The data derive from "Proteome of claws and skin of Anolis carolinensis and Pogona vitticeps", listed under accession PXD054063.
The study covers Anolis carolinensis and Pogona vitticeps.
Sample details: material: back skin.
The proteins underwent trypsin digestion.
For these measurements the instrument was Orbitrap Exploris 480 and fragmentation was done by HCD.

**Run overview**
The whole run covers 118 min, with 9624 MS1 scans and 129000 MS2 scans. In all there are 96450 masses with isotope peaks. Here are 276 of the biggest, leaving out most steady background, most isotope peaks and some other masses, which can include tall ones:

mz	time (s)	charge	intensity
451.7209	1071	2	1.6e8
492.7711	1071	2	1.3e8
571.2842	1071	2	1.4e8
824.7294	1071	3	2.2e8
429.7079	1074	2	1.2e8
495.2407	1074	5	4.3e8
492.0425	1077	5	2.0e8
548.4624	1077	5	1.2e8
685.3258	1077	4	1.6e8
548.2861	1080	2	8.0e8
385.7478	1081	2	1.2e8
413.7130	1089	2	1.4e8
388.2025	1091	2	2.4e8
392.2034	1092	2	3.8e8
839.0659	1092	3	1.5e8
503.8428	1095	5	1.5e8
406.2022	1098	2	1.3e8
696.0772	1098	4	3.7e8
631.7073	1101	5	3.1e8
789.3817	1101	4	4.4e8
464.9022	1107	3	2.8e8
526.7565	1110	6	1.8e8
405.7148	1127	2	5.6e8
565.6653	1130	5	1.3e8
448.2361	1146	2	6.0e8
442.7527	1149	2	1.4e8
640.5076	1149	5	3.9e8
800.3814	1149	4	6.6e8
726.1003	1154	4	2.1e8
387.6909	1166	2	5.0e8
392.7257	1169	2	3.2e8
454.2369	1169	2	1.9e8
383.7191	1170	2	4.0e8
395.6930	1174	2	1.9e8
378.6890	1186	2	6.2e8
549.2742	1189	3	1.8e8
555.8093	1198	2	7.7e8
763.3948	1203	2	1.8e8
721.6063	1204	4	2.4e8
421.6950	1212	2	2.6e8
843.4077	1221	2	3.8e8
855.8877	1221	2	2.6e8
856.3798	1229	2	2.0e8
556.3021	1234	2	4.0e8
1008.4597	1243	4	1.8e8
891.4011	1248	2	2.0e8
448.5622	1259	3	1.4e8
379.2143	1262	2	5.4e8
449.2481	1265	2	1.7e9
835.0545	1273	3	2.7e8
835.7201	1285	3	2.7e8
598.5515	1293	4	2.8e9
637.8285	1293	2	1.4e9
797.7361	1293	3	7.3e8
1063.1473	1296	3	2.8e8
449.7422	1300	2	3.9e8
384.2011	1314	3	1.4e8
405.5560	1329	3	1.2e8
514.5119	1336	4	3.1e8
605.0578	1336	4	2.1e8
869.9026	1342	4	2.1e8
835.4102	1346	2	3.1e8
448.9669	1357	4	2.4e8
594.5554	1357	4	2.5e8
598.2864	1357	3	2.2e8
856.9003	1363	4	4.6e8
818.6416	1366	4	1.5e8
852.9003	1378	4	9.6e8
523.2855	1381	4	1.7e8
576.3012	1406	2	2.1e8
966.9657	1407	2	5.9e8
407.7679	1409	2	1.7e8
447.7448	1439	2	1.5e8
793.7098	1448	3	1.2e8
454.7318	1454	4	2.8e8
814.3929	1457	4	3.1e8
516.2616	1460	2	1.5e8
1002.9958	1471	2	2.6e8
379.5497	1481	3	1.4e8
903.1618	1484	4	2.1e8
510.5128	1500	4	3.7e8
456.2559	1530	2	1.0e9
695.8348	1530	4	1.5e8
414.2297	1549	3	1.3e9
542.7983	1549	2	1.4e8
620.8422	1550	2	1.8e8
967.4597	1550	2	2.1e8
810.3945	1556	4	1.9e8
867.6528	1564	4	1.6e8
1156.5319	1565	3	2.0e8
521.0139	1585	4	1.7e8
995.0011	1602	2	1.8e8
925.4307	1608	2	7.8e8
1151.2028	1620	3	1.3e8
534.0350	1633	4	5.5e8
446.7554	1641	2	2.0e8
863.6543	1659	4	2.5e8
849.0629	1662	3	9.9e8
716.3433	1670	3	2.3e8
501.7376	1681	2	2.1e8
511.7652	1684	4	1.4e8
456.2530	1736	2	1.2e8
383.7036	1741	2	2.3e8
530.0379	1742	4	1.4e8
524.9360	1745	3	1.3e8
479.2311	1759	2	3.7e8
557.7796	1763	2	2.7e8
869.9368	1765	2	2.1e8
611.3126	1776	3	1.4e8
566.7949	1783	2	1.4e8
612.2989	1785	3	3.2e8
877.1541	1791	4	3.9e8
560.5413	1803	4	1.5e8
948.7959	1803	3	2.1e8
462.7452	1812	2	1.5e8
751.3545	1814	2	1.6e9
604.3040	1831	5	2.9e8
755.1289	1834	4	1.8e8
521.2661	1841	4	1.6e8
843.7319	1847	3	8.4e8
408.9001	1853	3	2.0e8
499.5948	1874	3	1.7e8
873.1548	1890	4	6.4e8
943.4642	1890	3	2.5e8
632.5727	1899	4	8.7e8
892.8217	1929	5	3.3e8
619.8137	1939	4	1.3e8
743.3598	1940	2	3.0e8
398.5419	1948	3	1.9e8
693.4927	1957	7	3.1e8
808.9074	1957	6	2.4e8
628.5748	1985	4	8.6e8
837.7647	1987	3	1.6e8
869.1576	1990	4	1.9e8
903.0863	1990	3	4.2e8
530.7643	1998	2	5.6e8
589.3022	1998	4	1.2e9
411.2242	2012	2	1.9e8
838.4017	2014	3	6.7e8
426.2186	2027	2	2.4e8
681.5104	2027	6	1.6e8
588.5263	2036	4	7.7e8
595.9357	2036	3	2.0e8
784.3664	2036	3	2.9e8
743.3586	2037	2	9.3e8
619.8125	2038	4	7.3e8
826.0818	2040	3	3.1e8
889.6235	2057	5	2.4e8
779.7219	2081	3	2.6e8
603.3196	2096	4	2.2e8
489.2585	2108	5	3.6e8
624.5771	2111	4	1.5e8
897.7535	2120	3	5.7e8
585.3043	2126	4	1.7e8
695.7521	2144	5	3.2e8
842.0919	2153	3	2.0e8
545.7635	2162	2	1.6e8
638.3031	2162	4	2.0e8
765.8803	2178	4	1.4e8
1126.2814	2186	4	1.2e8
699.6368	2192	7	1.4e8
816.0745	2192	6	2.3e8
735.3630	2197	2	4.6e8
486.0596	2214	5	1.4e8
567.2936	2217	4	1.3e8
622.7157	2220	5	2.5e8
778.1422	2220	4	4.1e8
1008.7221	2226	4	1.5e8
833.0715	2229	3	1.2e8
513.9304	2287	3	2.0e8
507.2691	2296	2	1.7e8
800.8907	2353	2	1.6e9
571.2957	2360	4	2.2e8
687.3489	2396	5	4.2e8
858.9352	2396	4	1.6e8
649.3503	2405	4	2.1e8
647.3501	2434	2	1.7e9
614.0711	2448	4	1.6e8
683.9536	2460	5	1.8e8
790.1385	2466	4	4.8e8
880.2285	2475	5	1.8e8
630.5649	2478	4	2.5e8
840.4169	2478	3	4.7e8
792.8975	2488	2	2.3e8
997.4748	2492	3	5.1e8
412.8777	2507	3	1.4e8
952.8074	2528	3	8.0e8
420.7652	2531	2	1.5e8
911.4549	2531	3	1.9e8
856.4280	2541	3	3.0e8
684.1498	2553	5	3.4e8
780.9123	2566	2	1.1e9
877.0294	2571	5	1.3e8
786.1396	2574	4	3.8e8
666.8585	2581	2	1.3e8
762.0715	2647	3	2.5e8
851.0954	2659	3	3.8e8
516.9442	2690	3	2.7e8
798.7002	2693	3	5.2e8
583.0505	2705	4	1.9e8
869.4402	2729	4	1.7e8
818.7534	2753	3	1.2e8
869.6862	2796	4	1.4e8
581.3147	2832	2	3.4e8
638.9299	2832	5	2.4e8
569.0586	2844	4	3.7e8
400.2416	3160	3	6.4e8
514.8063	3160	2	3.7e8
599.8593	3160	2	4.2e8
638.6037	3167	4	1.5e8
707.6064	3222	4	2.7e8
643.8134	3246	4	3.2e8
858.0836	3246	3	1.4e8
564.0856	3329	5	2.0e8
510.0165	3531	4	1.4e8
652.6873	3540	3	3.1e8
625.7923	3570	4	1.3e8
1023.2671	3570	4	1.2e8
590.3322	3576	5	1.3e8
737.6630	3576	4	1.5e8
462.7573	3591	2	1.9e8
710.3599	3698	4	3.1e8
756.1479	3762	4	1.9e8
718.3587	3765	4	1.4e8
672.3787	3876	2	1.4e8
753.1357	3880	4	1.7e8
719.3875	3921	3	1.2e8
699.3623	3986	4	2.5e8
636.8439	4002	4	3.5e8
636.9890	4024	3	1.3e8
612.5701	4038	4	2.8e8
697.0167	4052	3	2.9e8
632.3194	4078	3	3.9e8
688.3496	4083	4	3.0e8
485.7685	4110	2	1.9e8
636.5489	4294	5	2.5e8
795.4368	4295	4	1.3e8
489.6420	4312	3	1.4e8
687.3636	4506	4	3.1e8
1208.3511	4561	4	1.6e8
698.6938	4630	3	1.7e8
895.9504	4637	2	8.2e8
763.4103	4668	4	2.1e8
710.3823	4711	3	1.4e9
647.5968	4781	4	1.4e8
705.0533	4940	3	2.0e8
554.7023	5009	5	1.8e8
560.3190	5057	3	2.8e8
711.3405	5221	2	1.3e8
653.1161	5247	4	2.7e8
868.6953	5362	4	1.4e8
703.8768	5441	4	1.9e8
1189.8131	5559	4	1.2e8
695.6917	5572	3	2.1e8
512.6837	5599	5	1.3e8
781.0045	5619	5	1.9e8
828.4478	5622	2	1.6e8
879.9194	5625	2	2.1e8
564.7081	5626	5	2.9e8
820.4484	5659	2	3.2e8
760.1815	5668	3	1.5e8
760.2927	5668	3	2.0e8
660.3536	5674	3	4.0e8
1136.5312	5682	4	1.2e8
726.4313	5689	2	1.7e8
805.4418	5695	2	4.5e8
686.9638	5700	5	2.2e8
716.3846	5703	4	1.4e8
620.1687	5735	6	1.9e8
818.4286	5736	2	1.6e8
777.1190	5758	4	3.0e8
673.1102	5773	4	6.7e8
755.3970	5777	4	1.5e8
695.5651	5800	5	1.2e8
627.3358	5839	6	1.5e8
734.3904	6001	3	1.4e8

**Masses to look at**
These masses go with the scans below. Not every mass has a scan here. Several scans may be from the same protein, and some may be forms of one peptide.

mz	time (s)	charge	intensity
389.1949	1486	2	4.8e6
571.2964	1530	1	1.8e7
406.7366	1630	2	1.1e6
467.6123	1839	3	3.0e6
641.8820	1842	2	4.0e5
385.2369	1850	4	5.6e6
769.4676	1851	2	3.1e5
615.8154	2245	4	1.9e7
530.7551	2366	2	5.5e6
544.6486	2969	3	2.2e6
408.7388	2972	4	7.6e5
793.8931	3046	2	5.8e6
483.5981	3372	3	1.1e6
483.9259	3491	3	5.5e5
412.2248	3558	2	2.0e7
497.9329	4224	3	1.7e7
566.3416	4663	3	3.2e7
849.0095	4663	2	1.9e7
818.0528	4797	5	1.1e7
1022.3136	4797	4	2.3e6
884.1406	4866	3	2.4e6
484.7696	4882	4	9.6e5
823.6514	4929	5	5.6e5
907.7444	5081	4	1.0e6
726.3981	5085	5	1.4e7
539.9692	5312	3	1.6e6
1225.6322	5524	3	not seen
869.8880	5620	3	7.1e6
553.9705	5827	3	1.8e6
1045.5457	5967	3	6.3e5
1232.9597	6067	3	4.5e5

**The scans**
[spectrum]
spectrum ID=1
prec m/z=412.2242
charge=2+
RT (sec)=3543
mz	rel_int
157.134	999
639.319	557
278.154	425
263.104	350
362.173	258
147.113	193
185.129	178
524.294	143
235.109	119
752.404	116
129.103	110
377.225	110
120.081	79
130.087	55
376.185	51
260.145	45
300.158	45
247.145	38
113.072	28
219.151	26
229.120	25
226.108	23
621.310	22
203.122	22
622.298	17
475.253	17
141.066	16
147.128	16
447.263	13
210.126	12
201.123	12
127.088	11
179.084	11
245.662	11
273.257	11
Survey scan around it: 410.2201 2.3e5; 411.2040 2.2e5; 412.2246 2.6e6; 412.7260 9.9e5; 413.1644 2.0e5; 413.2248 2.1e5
Peptide matches: {"ALDFVMK": "high, 99%"}
Source protein: Collagen alpha-3(VI) chain isoform X2 (COL6A3, A0A6J0UD58)
Matched peaks: 120.081 is Imm-F | 129.103 is y1-H2O | 130.087 is y1-NH3 | 147.113 is y1 | 157.134 is a2 | 185.129 is b2 | 201.123 is int(LD-CO) | 219.151 is int(FV-CO) | 229.120 is int(LD) | 235.109 is int(DF-CO) | 247.145 is int(FV) | 260.145 is y2-H2O | 263.104 is int(DF) | 278.154 is y2 | 300.158 is b3 | 362.173 is int(DFV) | 376.185 is int(LDF) | 377.225 is y3 | 524.294 is y4 | 621.310 is y5-H2O | 622.298 is y5-NH3 | 639.319 is y5 | 752.404 is y6

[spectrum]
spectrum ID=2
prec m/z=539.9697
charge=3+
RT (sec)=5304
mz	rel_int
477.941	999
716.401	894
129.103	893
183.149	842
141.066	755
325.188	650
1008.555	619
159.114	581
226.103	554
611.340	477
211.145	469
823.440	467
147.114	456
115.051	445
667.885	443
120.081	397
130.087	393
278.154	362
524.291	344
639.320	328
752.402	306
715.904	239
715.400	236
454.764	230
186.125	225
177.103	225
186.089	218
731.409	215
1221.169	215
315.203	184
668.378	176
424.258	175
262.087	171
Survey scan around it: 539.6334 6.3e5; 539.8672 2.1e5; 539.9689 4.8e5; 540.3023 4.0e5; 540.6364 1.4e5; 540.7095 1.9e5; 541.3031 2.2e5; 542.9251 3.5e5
Peptide matches: {"GGAPLNVGKALDFVMK with an M+1 precursor": "high, 99%"}
Source protein: Collagen alpha-3(VI) chain isoform X2 (COL6A3, A0A6J0UD58)
Matched peaks: 115.051 is b2 | 120.081 is Imm-F | 129.103 is y1-H2O | 130.087 is y1-NH3 | 147.114 is y1 | 183.149 is int(PL-CO) | 186.089 is b3 | 186.125 is int(GK) | 211.145 is int(PL) | 278.154 is y2 | 325.188 is int(PLN) | 424.258 is int(PLNV) | 477.941 is y13 3+ | 524.291 is y4 | 611.340 is y11 2+ | 639.320 is y5 | 667.885 is y12 2+ | 716.401 is y13 2+ | 752.402 is y6 | 823.440 is y7 | 1008.555 is y9

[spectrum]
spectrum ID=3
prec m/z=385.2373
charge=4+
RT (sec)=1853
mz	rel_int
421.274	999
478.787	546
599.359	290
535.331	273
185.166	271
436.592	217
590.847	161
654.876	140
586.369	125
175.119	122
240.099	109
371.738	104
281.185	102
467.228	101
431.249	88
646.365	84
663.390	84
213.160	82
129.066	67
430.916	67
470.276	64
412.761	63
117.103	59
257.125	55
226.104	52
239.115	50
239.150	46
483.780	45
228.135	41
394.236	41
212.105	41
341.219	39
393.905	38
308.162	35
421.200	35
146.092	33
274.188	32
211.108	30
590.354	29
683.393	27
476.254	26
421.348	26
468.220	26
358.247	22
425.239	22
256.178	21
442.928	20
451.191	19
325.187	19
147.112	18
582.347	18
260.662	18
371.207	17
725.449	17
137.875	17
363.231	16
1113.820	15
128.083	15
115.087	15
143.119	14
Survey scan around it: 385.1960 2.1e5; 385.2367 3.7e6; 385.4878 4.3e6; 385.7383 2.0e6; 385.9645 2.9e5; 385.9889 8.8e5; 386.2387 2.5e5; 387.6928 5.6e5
Peptide matches: {"IVQQLDVRPSKVR": "high, 99%"}
Source protein: Collagen alpha-3(VI) chain isoform X2 (COL6A3, A0A6J0UD58)
Matched peaks: 175.119 is y1 | 185.166 is a2 | 213.160 is b2 | 228.135 is int(VQ) | 256.178 is y2-H2O | 257.125 is int(QQ) | 274.188 is y2 | 281.185 is y7 3+ | 341.219 is b3 | 371.207 is int(DVR) | 371.738 is y6 2+ | 412.761 is y7-NH3 2+ | 421.274 is y7 2+ | 470.276 is y8-NH3 2+ | 478.787 is y8 2+ | 535.331 is y9 2+ | 586.369 is y5 | 590.354 is y10-H2O 2+ | 590.847 is y10-NH3 2+ | 599.359 is y10 2+ | 654.876 is y11-NH3 2+ | 663.390 is y11 2+ | 725.449 is y6-NH3

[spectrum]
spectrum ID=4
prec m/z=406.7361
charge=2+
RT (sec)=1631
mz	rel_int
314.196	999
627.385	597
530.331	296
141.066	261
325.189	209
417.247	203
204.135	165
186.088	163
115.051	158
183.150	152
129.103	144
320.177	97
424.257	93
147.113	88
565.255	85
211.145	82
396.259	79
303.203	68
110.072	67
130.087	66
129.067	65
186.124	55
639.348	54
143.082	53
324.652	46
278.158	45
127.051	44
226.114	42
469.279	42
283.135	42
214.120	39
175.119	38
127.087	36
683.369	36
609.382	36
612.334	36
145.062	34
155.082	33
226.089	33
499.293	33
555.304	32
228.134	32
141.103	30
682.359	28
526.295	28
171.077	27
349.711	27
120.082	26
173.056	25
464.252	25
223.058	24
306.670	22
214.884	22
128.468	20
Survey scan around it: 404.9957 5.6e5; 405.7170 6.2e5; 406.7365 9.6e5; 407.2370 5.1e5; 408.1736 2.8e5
Peptide matches: {"GGAPLNVGK": "high, 99%"}
Source protein: Collagen alpha-3(VI) chain isoform X2 (COL6A3, A0A6J0UD58)
Matched peaks: 115.051 is b2 | 129.067 is int(GA) | 129.103 is y1-H2O | 130.087 is y1-NH3 | 147.113 is y1 | 183.150 is int(PL-CO) | 186.088 is b3 | 186.124 is y2-H2O | 204.135 is y2 | 211.145 is int(PL) | 214.120 is int(NV) | 228.134 is int(LN) | 303.203 is y3 | 314.196 is y6 2+ | 325.189 is int(PLN) | 349.711 is y7 2+ | 417.247 is y4 | 424.257 is int(PLNV) | 530.331 is y5 | 627.385 is y6

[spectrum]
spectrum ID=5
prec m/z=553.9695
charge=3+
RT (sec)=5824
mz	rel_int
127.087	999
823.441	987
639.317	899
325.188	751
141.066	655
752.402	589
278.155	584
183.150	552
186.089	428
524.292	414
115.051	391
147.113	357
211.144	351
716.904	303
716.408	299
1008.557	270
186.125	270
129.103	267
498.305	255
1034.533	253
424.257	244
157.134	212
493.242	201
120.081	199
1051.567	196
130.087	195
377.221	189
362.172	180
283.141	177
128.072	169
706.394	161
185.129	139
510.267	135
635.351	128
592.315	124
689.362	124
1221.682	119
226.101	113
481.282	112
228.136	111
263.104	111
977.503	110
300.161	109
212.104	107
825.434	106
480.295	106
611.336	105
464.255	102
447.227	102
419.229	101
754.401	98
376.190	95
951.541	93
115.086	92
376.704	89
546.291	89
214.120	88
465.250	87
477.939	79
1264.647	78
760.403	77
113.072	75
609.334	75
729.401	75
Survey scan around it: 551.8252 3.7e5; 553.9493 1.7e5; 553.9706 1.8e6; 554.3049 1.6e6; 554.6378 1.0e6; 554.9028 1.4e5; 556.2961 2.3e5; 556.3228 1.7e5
Compared with scan 1, the neutral mass is about 836.45 Da heavier. Shared peaks include that scan's y1, y2, y3, y4, y5 and y6.
Peptide matches: {"GGAPLNVGK[+43.0058]ALDFVMK": "fairly high, 90%"}
Source protein: Collagen alpha-3(VI) chain isoform X2 (COL6A3, A0A6J0UD58)
Matched peaks: 115.051 is b2 | 120.081 is Imm-F | 129.103 is y1-H2O | 130.087 is y1-NH3 | 147.113 is y1 | 157.134 is int(AL-CO) | 183.150 is int(PL-CO) | 185.129 is int(AL) | 186.089 is b3 | 186.125 is int(NV-CO) | 211.144 is int(PL) | 214.120 is int(NV) | 228.136 is int(LN) | 263.104 is int(DF) | 278.155 is y2 | 283.141 is b4 | 325.188 is int(PLN) | 362.172 is int(DFV) | 376.190 is int(LDF) | 376.704 is y6 2+ | 377.221 is y3 | 419.229 is b9 2+ | 424.257 is int(PLNV) | 447.227 is int(ALDF) | 481.282 is int(PLNVG) | 493.242 is b6-NH3 | 510.267 is b6 | 524.292 is y4 | 592.315 is b7-NH3 | 609.334 is b7 | 639.317 is y5 | 729.401 is y13-NH3 2+ | 752.402 is y6 | 823.441 is y7 | 977.503 is y8-NH3 | 1034.533 is y9-NH3 | 1051.567 is y9

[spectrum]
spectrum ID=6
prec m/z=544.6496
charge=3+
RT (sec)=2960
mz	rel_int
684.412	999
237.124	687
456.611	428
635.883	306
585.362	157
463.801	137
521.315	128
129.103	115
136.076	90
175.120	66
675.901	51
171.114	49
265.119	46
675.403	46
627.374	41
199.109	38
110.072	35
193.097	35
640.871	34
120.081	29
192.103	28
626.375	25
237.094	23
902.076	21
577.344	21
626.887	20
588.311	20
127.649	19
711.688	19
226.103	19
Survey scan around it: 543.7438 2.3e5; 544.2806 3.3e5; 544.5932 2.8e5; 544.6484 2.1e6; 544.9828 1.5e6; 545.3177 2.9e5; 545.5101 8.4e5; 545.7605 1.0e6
Peptide matches: {"TYPTKDAVLQAIRR": "fairly high, 90%"}
Source protein: Collagen alpha-3(VI) chain isoform X2 (COL6A3, A0A6J0UD58)
Matched peaks: 136.076 is Imm-Y | 171.114 is int(AV) | 175.120 is y1 | 199.109 is int(PT) | 237.124 is a2 | 265.119 is b2 | 456.611 is y12 3+ | 463.801 is y8 2+ | 521.315 is y9 2+ | 585.362 is y10 2+ | 626.375 is y5-NH3 | 626.887 is y11-H2O 2+ | 627.374 is y11-NH3 2+ | 635.883 is y11 2+ | 675.403 is y12-H2O 2+ | 675.901 is y12-NH3 2+ | 684.412 is y12 2+

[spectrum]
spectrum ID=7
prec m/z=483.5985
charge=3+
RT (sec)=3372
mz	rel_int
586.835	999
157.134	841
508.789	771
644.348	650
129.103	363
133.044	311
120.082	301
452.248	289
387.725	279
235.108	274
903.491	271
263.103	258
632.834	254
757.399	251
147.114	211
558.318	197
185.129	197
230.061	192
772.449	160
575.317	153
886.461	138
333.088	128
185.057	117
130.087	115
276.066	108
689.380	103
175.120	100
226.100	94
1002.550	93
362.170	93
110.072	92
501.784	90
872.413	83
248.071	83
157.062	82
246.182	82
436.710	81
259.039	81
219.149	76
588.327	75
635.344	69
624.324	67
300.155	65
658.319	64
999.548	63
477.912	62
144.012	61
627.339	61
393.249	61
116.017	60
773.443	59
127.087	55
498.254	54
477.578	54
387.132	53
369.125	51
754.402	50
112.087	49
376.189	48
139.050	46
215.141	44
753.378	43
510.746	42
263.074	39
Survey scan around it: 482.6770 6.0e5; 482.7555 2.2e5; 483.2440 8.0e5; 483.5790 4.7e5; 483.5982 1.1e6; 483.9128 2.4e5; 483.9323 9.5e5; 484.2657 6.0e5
Against scan 1, the neutral mass is about 625.34 Da heavier. The peaks in common include that scan's b2, b3 and y1. Moved by the same mass: scan 1's y2 to 903.491 (y7 here), y3 to 1002.550 (y8 here).
Peptide matches: {"ALDFVMKNHFVK": "high, 99%"}
Source protein: Collagen alpha-3(VI) chain isoform X2 (COL6A3, A0A6J0UD58)
Matched peaks: 110.072 is Imm-H | 120.082 is Imm-F | 129.103 is y1-H2O | 130.087 is y1-NH3 | 147.114 is y1 | 157.134 is a2 | 185.129 is b2 | 235.108 is int(DF-CO) | 246.182 is y2 | 263.103 is int(DF) | 300.155 is b3 | 362.170 is int(DFV) | 376.189 is int(LDF) | 393.249 is y3 | 452.248 is y7 2+ | 477.912 is prec-NH3 3+ | 501.784 is y8 2+ | 575.317 is y9 2+ | 624.324 is y10-NH3 2+ | 632.834 is y10 2+ | 644.348 is y5 | 689.380 is y11 2+ | 772.449 is y6 | 886.461 is y7-NH3 | 903.491 is y7 | 1002.550 is y8

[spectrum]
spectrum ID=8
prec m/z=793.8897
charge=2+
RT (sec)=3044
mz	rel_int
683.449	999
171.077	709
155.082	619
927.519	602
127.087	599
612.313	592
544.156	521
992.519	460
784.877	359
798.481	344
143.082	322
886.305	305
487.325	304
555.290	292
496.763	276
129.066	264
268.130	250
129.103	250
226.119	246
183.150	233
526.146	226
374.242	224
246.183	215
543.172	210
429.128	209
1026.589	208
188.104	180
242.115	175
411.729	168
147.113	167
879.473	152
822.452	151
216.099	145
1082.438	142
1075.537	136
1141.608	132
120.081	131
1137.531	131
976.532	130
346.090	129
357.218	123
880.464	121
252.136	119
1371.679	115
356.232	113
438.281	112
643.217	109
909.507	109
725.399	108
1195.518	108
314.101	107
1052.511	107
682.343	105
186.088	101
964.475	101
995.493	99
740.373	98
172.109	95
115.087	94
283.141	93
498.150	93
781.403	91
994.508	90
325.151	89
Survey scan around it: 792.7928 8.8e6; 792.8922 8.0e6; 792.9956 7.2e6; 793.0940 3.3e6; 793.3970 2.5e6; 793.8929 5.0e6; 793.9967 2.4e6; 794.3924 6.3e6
Peptide matches: {"QSDDDVEDPVLQVK": "high, 99%"}
Source protein: Collagen alpha-3(VI) chain isoform X2 (COL6A3, A0A6J0UD58)
Matched peaks: 129.103 is y1-H2O | 147.113 is y1 | 188.104 is a2 | 216.099 is b2 | 246.183 is y2 | 314.101 is b3-NH3 | 346.090 is int(DDD) | 356.232 is y3-H2O | 357.218 is y3-NH3 | 374.242 is y3 | 429.128 is b4-NH3 | 487.325 is y4 | 543.172 is b5-H2O | 544.156 is b5-NH3 | 683.449 is y6 | 784.877 is prec-H2O 2+ | 798.481 is y7 | 886.305 is b8-H2O | 909.507 is y8-H2O | 927.519 is y8 | 1026.589 is y9 | 1082.438 is b10-H2O | 1141.608 is y10 | 1195.518 is b11-H2O | 1371.679 is y12

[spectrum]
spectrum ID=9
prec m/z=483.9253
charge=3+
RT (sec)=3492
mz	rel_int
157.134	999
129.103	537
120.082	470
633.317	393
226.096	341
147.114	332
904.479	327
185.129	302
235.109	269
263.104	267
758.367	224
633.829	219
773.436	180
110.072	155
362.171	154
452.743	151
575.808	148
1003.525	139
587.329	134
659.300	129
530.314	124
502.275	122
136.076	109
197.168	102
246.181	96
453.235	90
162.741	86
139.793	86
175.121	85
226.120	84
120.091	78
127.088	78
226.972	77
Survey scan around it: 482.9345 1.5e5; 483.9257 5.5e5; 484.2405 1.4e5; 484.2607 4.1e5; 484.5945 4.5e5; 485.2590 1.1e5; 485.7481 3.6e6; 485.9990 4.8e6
Compared with scan 7, this peptide measures about 0.98 Da heavier. Shared peaks include scan 7's b2, y1 and y2. Shifted by that mass, divided by the ion's charge: scan 7's y6 to 773.436, y7 to 904.479, y7 2+ to 452.743, y8 to 1003.525, y8 2+ to 502.275.
Peptide matches: {"ALDFVMKN[+0.9840]HFVK": "fairly high, 95%"}
Source protein: Collagen alpha-3(VI) chain isoform X2 (COL6A3, A0A6J0UD58)
Matched peaks: 110.072 is Imm-H | 120.082 is Imm-F | 129.103 is y1-H2O | 147.114 is y1 | 157.134 is a2 | 185.129 is b2 | 235.109 is int(DF-CO) | 246.181 is y2 | 263.104 is int(DF) | 362.171 is int(DFV) | 452.743 is y7 2+ | 502.275 is y8 2+ | 530.314 is y4 | 575.808 is y9 2+ | 633.317 is y10 2+ | 773.436 is y6 | 904.479 is y7 | 1003.525 is y8

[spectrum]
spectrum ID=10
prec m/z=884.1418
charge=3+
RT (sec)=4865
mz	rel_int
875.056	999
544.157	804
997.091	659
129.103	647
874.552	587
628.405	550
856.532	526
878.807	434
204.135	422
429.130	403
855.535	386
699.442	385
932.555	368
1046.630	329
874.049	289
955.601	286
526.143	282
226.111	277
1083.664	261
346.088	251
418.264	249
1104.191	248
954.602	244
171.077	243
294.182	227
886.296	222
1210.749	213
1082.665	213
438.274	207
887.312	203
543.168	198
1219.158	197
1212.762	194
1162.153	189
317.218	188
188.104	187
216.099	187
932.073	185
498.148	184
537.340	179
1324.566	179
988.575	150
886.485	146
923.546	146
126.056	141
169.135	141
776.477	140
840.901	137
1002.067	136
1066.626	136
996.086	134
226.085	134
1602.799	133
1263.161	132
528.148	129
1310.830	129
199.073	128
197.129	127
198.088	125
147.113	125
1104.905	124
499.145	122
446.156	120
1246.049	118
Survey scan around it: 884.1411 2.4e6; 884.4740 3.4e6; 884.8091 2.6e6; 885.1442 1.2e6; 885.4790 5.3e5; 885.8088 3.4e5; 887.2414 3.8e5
Peptide matches: {"QSDDDVEDPVLQVKQVGVAPLTIGK": "high, 99%"}
Source protein: Collagen alpha-3(VI) chain isoform X2 (COL6A3, A0A6J0UD58)
Matched peaks: 129.103 is y1-H2O | 147.113 is y1 | 188.104 is a2 | 198.088 is b2-H2O | 199.073 is b2-NH3 | 204.135 is y2 | 216.099 is b2 | 317.218 is y3 | 346.088 is int(DDD) | 418.264 is y4 | 429.130 is b4-NH3 | 438.274 is int(PVLQ) | 446.156 is b4 | 537.340 is int(PVLQV) | 543.168 is b5-H2O | 544.157 is b5-NH3 | 628.405 is y6 | 699.442 is y7 | 855.535 is y9 | 874.049 is y17 2+ | 874.552 is y17 2+ iso1 | 875.056 is y17 2+ iso2 | 954.602 is y10 | 955.601 is y10 iso1 | 996.086 is y19 2+ | 1082.665 is y11 | 1083.664 is y11 iso1 | 1210.749 is y12 | 1324.566 is b12-NH3

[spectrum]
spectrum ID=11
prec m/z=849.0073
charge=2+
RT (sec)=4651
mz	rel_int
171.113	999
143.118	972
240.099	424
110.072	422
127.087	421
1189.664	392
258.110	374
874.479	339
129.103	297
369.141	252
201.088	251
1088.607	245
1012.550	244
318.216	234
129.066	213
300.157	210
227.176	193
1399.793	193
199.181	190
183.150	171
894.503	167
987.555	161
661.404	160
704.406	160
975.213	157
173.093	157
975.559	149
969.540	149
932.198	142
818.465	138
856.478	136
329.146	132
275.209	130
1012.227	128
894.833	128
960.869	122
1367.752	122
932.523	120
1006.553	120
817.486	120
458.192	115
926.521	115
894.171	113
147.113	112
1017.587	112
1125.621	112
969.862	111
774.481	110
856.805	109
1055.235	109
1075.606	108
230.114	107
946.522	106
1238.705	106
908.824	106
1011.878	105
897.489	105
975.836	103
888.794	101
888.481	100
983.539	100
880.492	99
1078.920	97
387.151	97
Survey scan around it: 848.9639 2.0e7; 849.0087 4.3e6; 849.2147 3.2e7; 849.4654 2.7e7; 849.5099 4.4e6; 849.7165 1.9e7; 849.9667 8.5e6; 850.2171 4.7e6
Peptide matches: {"LIAPITTLTTQQIQR": "fairly high, 90%"}
Source protein: Collagen alpha-3(VI) chain isoform X2 (COL6A3, A0A6J0UD58)
Matched peaks: 199.181 is a2 | 227.176 is b2 | 856.478 is y7-H2O | 874.479 is y7 | 969.540 is y8-H2O | 987.555 is y8 | 1088.607 is y9 | 1189.664 is y10 | 1399.793 is y12

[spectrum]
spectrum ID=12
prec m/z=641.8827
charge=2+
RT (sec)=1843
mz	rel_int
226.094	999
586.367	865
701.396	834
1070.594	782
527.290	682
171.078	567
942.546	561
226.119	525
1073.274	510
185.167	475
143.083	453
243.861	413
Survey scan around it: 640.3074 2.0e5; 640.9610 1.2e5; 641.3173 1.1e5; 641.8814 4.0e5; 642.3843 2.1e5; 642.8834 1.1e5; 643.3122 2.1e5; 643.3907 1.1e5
Peptide matches: {"IVQQLDVRPSK": "fairly high, 90%"}
Source protein: Collagen alpha-3(VI) chain isoform X2 (COL6A3, A0A6J0UD58)
Matched peaks: 185.167 is a2 | 527.290 is y9-NH3 2+ | 586.367 is y5 | 701.396 is y6 | 942.546 is y8 | 1070.594 is y9

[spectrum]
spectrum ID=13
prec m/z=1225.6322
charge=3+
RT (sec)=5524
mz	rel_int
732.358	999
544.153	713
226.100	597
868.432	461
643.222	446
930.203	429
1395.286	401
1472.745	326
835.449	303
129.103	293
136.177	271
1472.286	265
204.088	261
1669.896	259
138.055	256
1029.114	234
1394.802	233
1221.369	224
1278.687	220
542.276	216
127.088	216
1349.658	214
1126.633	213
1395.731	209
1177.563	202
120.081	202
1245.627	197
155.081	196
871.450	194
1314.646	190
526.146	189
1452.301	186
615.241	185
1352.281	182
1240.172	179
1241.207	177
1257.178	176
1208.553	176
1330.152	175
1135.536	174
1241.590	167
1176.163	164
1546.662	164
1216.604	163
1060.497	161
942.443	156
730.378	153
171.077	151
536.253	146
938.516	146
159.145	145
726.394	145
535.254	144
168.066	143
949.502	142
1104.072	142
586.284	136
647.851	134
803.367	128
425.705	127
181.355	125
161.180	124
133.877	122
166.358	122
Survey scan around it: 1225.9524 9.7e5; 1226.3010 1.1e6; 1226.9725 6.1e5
Peptide matches: {"[-17.0265]-QSDDDVEDPVLQVKQVGVAPLTIGKNVDPEEMVK": "fairly high, 90%"}
Source protein: Collagen alpha-3(VI) chain isoform X2 (COL6A3, A0A6J0UD58)
Matched peaks: 129.103 is y1-H2O | 171.077 is a2 | 526.146 is b5-H2O | 544.153 is b5 | 586.284 is y10-NH3 2+ | 643.222 is b6 | 730.378 is y13 2+ | 732.358 is y6 | 835.449 is y15 2+ | 1060.497 is y9 | 1126.633 is y21 2+ | 1176.163 is y22 2+ | 1240.172 is y23 2+ | 1245.627 is y11 | 1394.802 is y26 2+ | 1452.301 is y27 2+ | 1669.896 is y15

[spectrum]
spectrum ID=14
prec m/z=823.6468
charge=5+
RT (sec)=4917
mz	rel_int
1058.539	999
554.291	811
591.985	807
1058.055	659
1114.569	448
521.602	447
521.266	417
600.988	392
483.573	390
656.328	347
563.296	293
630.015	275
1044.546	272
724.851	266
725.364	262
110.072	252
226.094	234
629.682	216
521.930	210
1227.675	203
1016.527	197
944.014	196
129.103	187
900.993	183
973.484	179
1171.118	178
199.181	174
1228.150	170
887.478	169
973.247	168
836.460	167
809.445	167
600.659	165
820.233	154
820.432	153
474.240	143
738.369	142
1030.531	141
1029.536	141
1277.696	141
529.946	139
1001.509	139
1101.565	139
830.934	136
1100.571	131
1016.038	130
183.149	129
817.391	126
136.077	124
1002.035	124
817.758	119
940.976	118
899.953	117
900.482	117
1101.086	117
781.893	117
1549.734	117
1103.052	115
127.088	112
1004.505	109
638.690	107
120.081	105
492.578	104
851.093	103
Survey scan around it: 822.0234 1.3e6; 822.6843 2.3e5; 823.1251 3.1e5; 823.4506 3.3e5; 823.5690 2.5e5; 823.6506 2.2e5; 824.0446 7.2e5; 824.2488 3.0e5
Peptide matches: unknown

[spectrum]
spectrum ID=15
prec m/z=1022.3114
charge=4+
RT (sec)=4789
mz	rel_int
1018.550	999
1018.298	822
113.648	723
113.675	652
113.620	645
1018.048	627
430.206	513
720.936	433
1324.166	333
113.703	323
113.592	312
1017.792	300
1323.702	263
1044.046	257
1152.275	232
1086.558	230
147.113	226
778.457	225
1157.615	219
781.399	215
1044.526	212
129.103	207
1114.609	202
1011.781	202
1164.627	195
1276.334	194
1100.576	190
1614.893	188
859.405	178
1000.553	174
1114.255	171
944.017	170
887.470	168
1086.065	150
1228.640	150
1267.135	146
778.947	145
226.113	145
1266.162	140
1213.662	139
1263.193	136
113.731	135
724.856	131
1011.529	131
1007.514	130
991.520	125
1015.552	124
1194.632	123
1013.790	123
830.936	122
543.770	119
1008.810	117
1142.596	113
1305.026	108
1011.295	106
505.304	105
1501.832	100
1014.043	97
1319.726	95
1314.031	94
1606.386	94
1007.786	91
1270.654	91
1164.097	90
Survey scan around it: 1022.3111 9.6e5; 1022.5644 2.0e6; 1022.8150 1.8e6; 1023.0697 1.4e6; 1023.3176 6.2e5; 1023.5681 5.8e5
Peptide matches: {"SAGSRREDQVPQHLVLLLGGSSQDDIGRPATVLQTSGIK": "fairly high, 90%"}
Source protein: Collagen alpha-3(VI) chain isoform X2 (COL6A3, A0A6J0UD58)
Matched peaks: 129.103 is y1-H2O | 147.113 is y1 | 430.206 is b8 2+ | 505.304 is y5 | 543.770 is b10 2+ | 720.936 is y14 2+ | 724.856 is b13 2+ | 778.457 is y15 2+ | 781.399 is b14 2+ | 830.936 is b15 2+ | 859.405 is b8 | 887.470 is b16 2+ | 944.017 is b17 2+ | 991.520 is b28 3+ | 1000.553 is b18 2+ | 1017.792 is prec-H2O 4+ | 1018.048 is prec-NH3 4+ | 1018.298 is prec-NH3 4+ iso1 | 1018.550 is prec-NH3 4+ iso2 | 1044.046 is y21 2+ | 1100.576 is y22 2+ | 1114.255 is b32 3+ | 1194.632 is b34 3+ | 1213.662 is y24 2+ | 1263.193 is y25 2+ | 1266.162 is b24 2+ | 1276.334 is b37 3+ | 1314.031 is b38 3+ | 1319.726 is y26 2+

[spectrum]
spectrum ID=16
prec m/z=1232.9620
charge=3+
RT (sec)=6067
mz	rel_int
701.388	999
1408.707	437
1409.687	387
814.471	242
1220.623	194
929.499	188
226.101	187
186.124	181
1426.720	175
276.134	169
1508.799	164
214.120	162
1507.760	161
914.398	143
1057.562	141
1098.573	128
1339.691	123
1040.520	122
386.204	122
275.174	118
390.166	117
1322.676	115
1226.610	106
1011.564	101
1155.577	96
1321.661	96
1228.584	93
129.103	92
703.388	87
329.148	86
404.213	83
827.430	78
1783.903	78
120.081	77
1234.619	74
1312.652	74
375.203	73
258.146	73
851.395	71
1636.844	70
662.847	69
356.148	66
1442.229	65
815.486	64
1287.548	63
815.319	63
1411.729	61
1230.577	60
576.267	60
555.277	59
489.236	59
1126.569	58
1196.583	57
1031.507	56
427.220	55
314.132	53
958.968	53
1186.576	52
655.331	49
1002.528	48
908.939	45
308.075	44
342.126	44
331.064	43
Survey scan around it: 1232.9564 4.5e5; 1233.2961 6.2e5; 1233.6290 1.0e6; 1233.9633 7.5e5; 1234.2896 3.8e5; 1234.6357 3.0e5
Peptide matches: {"NVDPEEMVKIALSPEYVFQVSTYQDLPSLEQK": "high, 99%"}
Source protein: Collagen alpha-3(VI) chain isoform X2 (COL6A3, A0A6J0UD58)
Matched peaks: 120.081 is Imm-F | 129.103 is y1-H2O | 186.124 is a2 | 214.120 is b2 | 258.146 is y2-NH3 | 275.174 is y2 | 276.134 is int(FQ) | 329.148 is b3 | 356.148 is int(PEE) | 375.203 is int(VFQ) | 386.204 is y3-H2O | 390.166 is int(PEY) | 404.213 is y3 | 427.220 is int(LSPE) | 489.236 is int(PEYV) | 555.277 is int(PSLEQ) | 701.388 is y6 | 814.471 is y7 | 815.319 is b7 | 914.398 is b8 | 929.499 is y8 | 1031.507 is b18 2+ | 1040.520 is y9-NH3 | 1057.562 is y9 | 1155.577 is b10 | 1220.623 is y10 | 1226.610 is b11 | 1321.661 is y11 | 1322.676 is b12-NH3 | 1339.691 is b12 | 1408.707 is y12 | 1409.687 is b13-NH3 | 1426.720 is b13 | 1507.760 is y13

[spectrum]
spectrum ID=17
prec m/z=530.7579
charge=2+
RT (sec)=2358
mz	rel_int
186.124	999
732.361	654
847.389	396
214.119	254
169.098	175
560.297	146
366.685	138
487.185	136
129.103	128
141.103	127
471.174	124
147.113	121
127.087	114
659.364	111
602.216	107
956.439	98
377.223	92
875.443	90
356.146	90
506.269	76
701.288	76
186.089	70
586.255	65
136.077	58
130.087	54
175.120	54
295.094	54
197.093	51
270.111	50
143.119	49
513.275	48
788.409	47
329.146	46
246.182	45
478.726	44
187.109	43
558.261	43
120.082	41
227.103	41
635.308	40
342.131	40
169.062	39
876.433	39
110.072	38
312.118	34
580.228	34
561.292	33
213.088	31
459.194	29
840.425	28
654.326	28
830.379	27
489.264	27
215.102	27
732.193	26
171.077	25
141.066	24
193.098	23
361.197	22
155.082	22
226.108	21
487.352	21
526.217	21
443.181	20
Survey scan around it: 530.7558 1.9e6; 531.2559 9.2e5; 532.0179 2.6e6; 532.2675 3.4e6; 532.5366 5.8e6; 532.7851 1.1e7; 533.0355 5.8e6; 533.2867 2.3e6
Peptide matches: {"NVDPEEMVK": "high, 99%"}
Source protein: Collagen alpha-3(VI) chain isoform X2 (COL6A3, A0A6J0UD58)
Matched peaks: 129.103 is y1-H2O | 130.087 is y1-NH3 | 147.113 is y1 | 186.124 is a2 | 187.109 is int(VD-CO) | 197.093 is b2-NH3 | 213.088 is int(DP) | 214.119 is b2 | 215.102 is int(VD) | 227.103 is int(PE) | 246.182 is y2 | 312.118 is b3-NH3 | 329.146 is b3 | 342.131 is int(DPE) | 356.146 is int(PEE) | 366.685 is y6 2+ | 377.223 is y3 | 471.174 is int(DPEE) | 487.185 is int(PEEM) | 506.269 is y4 | 586.255 is int(PEEMV) | 635.308 is y5 | 732.361 is y6 | 847.389 is y7

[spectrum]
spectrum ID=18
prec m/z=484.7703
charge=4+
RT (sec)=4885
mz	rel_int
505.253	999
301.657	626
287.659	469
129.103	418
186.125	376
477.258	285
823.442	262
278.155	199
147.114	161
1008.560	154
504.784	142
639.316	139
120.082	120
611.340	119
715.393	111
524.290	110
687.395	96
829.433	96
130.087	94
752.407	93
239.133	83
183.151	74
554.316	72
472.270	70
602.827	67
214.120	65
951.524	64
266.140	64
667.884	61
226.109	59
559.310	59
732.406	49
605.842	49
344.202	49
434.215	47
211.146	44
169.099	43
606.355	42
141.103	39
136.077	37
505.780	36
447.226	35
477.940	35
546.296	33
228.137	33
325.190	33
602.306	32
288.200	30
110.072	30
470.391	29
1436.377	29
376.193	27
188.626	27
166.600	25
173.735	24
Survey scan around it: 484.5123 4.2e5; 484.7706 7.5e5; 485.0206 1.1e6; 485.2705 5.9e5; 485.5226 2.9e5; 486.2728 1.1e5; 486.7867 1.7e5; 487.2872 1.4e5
Relative to scan 1, the neutral mass is about 1112.62 Da heavier. Shared peaks include scan 1's y1, y2, y4, y5 and y6.
Peptide matches: {"YRGGAPLNVGKALDFVMK": "high, 99%"}
Source protein: Collagen alpha-3(VI) chain isoform X2 (COL6A3, A0A6J0UD58)
Matched peaks: 120.082 is Imm-F | 129.103 is y1-H2O | 130.087 is y1-NH3 | 136.077 is Imm-Y | 141.103 is int(AP-CO) | 147.114 is y1 | 169.099 is int(AP) | 183.151 is int(PL-CO) | 186.125 is int(GK) | 211.146 is int(PL) | 214.120 is int(NV) | 228.137 is int(LN) | 278.155 is y2 | 301.657 is b6 2+ | 325.190 is int(PLN) | 434.215 is b4 | 447.226 is int(ALDF) | 477.258 is a5 | 477.940 is y13 3+ | 504.784 is y9 2+ | 505.253 is b5 | 524.290 is y4 | 554.316 is y10 2+ | 602.306 is b6 | 602.827 is y11-NH3 2+ | 611.340 is y11 2+ | 639.316 is y5 | 667.884 is y12 2+ | 687.395 is a7 | 715.393 is b7 | 752.407 is y6 | 823.442 is y7 | 829.433 is b8 | 951.524 is y8 | 1008.560 is y9

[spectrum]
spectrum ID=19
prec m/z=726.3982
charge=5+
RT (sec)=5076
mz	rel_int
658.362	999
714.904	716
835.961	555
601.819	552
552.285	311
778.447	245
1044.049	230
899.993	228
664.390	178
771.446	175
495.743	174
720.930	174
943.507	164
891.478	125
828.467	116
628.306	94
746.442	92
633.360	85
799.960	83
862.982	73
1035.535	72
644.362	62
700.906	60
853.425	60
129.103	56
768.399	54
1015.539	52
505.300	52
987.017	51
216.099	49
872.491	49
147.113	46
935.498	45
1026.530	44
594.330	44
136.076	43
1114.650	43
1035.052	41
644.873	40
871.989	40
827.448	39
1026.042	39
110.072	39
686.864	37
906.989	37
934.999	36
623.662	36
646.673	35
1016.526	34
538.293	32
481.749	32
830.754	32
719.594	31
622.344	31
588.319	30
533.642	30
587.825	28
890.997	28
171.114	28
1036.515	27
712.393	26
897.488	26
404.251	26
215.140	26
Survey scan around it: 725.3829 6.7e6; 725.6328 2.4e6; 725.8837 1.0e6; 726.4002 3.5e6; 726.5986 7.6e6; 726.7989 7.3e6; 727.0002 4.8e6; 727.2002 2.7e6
Compared with scan 15, the neutral mass is about 458.26 Da lighter. The peaks in common include scan 15's y1, y5, y14 2+, y15 2+ and y21 2+. Shifted by that mass, divided by the ion's charge: scan 15's b15 2+ to 601.819 (b10 2+ here), b17 2+ to 714.904 (b12 2+ here).
Peptide matches: {"REDQVPQHLVLLLGGSSQDDIGRPATVLQTSGIK": "high, 99%"}
Source protein: Collagen alpha-3(VI) chain isoform X2 (COL6A3, A0A6J0UD58)
Matched peaks: 110.072 is Imm-H | 129.103 is y1-H2O | 147.113 is y1 | 171.114 is int(LG) | 216.099 is int(SQ) | 404.251 is y4 | 495.743 is b8 2+ | 505.300 is y5 | 533.642 is b14 3+ | 552.285 is b9 2+ | 601.819 is b10 2+ | 628.306 is b5 | 633.360 is y6 | 658.362 is b11 2+ | 664.390 is y13 2+ | 714.904 is b12 2+ | 720.930 is y14 2+ | 746.442 is y7 | 771.446 is b13 2+ | 778.447 is y15 2+ | 799.960 is b14 2+ | 827.448 is y16-NH3 2+ | 828.467 is b15 2+ | 835.961 is y16 2+ | 853.425 is b7 | 862.982 is b16-H2O 2+ | 871.989 is b16 2+ | 872.491 is b16 2+ iso1 | 891.478 is y17-NH3 2+ | 899.993 is y17 2+ | 906.989 is b17-NH3 2+ | 934.999 is y18-NH3 2+ | 935.498 is y18-NH3 2+ iso1 | 943.507 is y18 2+ | 987.017 is y19 2+ | 1015.539 is y20 2+ | 1035.535 is y21-NH3 2+ | 1044.049 is y21 2+ | 1114.650 is y11

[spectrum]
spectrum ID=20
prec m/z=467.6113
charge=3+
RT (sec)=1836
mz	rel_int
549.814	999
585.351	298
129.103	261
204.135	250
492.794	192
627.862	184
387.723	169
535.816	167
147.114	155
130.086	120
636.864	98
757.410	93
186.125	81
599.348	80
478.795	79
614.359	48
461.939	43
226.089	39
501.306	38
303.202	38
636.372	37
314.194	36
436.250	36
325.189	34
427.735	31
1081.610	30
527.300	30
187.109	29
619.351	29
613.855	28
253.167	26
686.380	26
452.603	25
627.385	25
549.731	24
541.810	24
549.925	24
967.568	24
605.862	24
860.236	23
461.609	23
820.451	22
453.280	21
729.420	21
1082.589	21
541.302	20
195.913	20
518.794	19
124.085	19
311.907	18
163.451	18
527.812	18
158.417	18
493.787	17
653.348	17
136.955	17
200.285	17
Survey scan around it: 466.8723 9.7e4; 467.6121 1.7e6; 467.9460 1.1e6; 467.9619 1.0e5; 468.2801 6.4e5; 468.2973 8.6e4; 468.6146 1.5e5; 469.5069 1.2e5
Relative to scan 4, this peptide measures about 588.35 Da heavier. The peaks in common include that scan's y1, y2, y3, y6 and y6 2+.
Peptide matches: {"LRYRGGAPLNVGK": "high, 99%"}
Source protein: Collagen alpha-3(VI) chain isoform X2 (COL6A3, A0A6J0UD58)
Matched peaks: 129.103 is y1-H2O | 130.086 is y1-NH3 | 147.114 is y1 | 186.125 is y2-H2O | 187.109 is y2-NH3 | 204.135 is y2 | 253.167 is b2-NH3 | 303.202 is y3 | 314.194 is y6 2+ | 325.189 is int(PLN) | 387.723 is b7 2+ | 427.735 is b8-NH3 2+ | 436.250 is b8 2+ | 461.609 is prec-H2O 3+ | 461.939 is prec-NH3 3+ | 492.794 is b9 2+ | 541.302 is b10-NH3 2+ | 549.814 is b10 2+ | 599.348 is b11 2+ | 619.351 is b12-NH3 2+ | 627.385 is y6 | 627.862 is b12 2+ | 686.380 is b6-NH3 | 757.410 is b7-NH3

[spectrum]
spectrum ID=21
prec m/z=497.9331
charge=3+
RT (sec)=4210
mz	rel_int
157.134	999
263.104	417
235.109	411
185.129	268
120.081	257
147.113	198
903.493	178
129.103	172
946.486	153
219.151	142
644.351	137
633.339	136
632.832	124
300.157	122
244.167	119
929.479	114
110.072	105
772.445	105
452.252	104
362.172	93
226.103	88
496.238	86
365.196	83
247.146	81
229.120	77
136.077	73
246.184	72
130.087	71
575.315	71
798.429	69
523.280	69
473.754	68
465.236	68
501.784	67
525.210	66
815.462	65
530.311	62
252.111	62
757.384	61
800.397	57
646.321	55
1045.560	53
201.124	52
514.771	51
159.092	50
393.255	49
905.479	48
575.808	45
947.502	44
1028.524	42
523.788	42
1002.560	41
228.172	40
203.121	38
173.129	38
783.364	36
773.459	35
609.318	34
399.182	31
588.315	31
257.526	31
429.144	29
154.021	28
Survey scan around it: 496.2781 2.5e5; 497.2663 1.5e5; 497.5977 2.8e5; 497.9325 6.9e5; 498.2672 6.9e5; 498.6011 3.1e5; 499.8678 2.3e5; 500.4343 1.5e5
Against scan 7, this peptide measures about 43.00 Da heavier. The peaks in common include that scan's b2, b3, y1, y2, y3 and y5. Shifted by that mass, divided by the ion's charge: that scan's y6 to 815.462, y7 to 946.486, y7 2+ to 473.754, y8 to 1045.560, y8 2+ to 523.280.
Peptide matches: {"ALDFVMK[+43.0058]NHFVK": "medium, 80%", "[+43.0058]-ALDFVMKNHFVK": "very low, 5%"}
Source protein: Collagen alpha-3(VI) chain isoform X2 (COL6A3, A0A6J0UD58)
Matched peaks for the leading candidate: 110.072 is Imm-H | 120.081 is Imm-F | 129.103 is y1-H2O | 130.087 is y1-NH3 | 147.113 is y1 | 157.134 is a2 | 185.129 is b2 | 201.124 is int(LD-CO) | 219.151 is int(FV-CO) | 228.172 is y2-H2O | 229.120 is int(LD) | 235.109 is int(DF-CO) | 246.184 is y2 | 247.146 is int(FV) | 252.111 is int(NH) | 263.104 is int(DF) | 300.157 is b3 | 362.172 is int(DFV) | 393.255 is y3 | 399.182 is int(NHF) | 465.236 is y7-NH3 2+ | 473.754 is y7 2+ | 514.771 is y8-NH3 2+ | 523.280 is y8 2+ | 530.311 is y4 | 588.315 is y9-NH3 2+ | 644.351 is y5 | 798.429 is y6-NH3 | 815.462 is y6 | 929.479 is y7-NH3 | 946.486 is y7 | 1028.524 is y8-NH3 | 1045.560 is y8

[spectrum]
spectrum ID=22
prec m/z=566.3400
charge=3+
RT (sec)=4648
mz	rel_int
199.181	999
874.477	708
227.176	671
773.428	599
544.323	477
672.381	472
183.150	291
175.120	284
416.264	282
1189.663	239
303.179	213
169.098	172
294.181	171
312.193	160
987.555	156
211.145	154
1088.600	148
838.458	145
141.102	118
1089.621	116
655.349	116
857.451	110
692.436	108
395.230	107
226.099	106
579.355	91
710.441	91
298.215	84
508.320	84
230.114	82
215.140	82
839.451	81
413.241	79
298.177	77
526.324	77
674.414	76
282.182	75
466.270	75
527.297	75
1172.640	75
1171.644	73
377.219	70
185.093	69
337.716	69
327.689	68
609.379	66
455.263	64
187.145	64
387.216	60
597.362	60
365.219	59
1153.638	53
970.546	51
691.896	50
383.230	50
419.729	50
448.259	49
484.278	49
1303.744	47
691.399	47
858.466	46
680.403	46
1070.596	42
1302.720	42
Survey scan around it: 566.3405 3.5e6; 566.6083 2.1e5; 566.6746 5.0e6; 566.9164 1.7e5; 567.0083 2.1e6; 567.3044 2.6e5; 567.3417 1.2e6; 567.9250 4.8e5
Same neutral mass as scan 11, in a different charge state and at about the same time. The peaks in common include scan 11's b2, y7, y8, y9 and y10.
Peptide matches: {"LIAPITTLTTQQIQR": "high, 99%"}
Source protein: Collagen alpha-3(VI) chain isoform X2 (COL6A3, A0A6J0UD58)
Matched peaks: 141.102 is int(AP-CO) | 169.098 is int(AP) | 175.120 is y1 | 183.150 is int(PI-CO) | 187.145 is int(IT-CO) | 199.181 is a2 | 211.145 is int(PI) | 215.140 is int(IT) | 227.176 is b2 | 230.114 is int(TQ) | 282.182 is int(IAP) | 294.181 is int(PIT-H2O) | 298.215 is b3 | 303.179 is y2 | 312.193 is int(PIT) | 383.230 is int(APIT) | 387.216 is y6 2+ | 413.241 is int(PITT) | 416.264 is y3 | 526.324 is int(PITTL) | 527.297 is y4-NH3 | 544.323 is y4 | 655.349 is y5-NH3 | 672.381 is y5 | 691.399 is y12-H2O 2+ | 691.896 is y12-NH3 2+ | 692.436 is b7-H2O | 710.441 is b7 | 773.428 is y6 | 857.451 is y7-NH3 | 874.477 is y7 | 970.546 is y8-NH3 | 987.555 is y8 | 1070.596 is y9-H2O | 1088.600 is y9 | 1171.644 is y10-H2O | 1172.640 is y10-NH3 | 1189.663 is y10 | 1302.720 is y11

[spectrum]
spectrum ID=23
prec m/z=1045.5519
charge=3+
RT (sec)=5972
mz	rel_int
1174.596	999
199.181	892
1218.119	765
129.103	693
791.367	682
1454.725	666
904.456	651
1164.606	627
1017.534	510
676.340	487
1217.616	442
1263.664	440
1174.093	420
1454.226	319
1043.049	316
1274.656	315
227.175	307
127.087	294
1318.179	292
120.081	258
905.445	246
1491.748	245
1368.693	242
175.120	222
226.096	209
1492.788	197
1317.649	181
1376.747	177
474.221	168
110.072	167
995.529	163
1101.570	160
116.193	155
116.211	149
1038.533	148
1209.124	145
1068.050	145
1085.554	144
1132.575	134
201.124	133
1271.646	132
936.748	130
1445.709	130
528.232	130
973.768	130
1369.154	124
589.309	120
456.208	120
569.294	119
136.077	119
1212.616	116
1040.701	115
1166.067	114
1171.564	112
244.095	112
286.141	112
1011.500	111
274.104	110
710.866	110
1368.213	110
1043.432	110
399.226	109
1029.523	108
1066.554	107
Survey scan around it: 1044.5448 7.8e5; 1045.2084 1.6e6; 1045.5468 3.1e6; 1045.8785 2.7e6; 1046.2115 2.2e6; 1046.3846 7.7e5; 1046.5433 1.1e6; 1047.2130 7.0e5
Peptide matches: {"LIGDTSLSPDIDSEAKDIVFLIDSSNNVR with an M+1 precursor": "fairly high, 90%"}
Source protein: Collagen alpha-3(VI) chain isoform X2 (COL6A3, A0A6J0UD58)
Matched peaks: 120.081 is Imm-F | 175.120 is y1 | 199.181 is a2 | 201.124 is int(SL) | 227.175 is b2 | 274.104 is int(GDT) | 286.141 is int(IGD) | 399.226 is b4 | 528.232 is int(PDIDS) | 569.294 is b6-H2O | 589.309 is y5 | 676.340 is y6 | 791.367 is y7 | 904.456 is y8 | 1011.500 is y18 2+ | 1017.534 is y9 | 1068.050 is y19 2+ | 1164.606 is y10 | 1174.093 is y21 2+ | 1174.596 is y21 2+ iso1 | 1217.616 is y22 2+ | 1218.119 is y22 2+ iso1 | 1263.664 is y11 | 1317.649 is y24 2+ | 1368.213 is y25 2+ | 1376.747 is y12 | 1445.709 is y27-NH3 2+ | 1454.226 is y27 2+ | 1454.725 is y27 2+ iso1

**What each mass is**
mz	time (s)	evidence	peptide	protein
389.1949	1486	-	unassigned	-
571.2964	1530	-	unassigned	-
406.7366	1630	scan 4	GGAPLNVGK	COL6A3
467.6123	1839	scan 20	LRYRGGAPLNVGK	COL6A3
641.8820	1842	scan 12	IVQQLDVRPSK	COL6A3
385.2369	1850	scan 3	IVQQLDVRPSKVR	COL6A3
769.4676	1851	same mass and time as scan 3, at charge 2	IVQQLDVRPSKVR	COL6A3
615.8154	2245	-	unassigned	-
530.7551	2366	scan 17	NVDPEEMVK	COL6A3
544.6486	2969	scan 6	TYPTKDAVLQAIRR	COL6A3
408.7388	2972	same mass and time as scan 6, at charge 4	TYPTKDAVLQAIRR	COL6A3
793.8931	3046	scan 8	QSDDDVEDPVLQVK	COL6A3
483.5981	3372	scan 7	ALDFVMKNHFVK	COL6A3
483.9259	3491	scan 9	ALDFVMKN[+0.9840]HFVK	COL6A3
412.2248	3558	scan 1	ALDFVMK	COL6A3
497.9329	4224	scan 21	ALDFVMK[+43.0058]NHFVK (site uncertain)	COL6A3
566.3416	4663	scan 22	LIAPITTLTTQQIQR	COL6A3
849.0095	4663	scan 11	LIAPITTLTTQQIQR	COL6A3
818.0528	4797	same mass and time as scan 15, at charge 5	SAGSRREDQVPQHLVLLLGGSSQDDIGRPATVLQTSGIK	COL6A3
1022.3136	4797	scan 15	SAGSRREDQVPQHLVLLLGGSSQDDIGRPATVLQTSGIK	COL6A3
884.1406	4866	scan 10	QSDDDVEDPVLQVKQVGVAPLTIGK	COL6A3
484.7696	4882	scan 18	YRGGAPLNVGKALDFVMK	COL6A3
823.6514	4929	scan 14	unassigned	-
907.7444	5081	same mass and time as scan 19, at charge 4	REDQVPQHLVLLLGGSSQDDIGRPATVLQTSGIK	COL6A3
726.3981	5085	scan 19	REDQVPQHLVLLLGGSSQDDIGRPATVLQTSGIK	COL6A3
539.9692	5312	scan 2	GGAPLNVGKALDFVMK with an M+1 precursor	COL6A3
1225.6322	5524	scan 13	[-17.0265]-QSDDDVEDPVLQVKQVGVAPLTIGKNVDPEEMVK	COL6A3
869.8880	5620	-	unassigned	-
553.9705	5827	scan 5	GGAPLNVGK[+43.0058]ALDFVMK	COL6A3
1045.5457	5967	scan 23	LIGDTSLSPDIDSEAKDIVFLIDSSNNVR with an M+1 precursor	COL6A3
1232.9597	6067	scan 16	NVDPEEMVKIALSPEYVFQVSTYQDLPSLEQK	COL6A3

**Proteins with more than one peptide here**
- Scans 1, 2, 3, 4, 5, 6, 7, 8, 9, 10, 11, 12, 13, 15, 16, 17, 18, 19, 20, 21, 22 and 23: 18 peptides of Collagen alpha-3(VI) chain isoform X2 (COL6A3, A0A6J0UD58). These scans cover residues 1352-1452, 1466-1478 and 1496-1573 of its 3058 residues.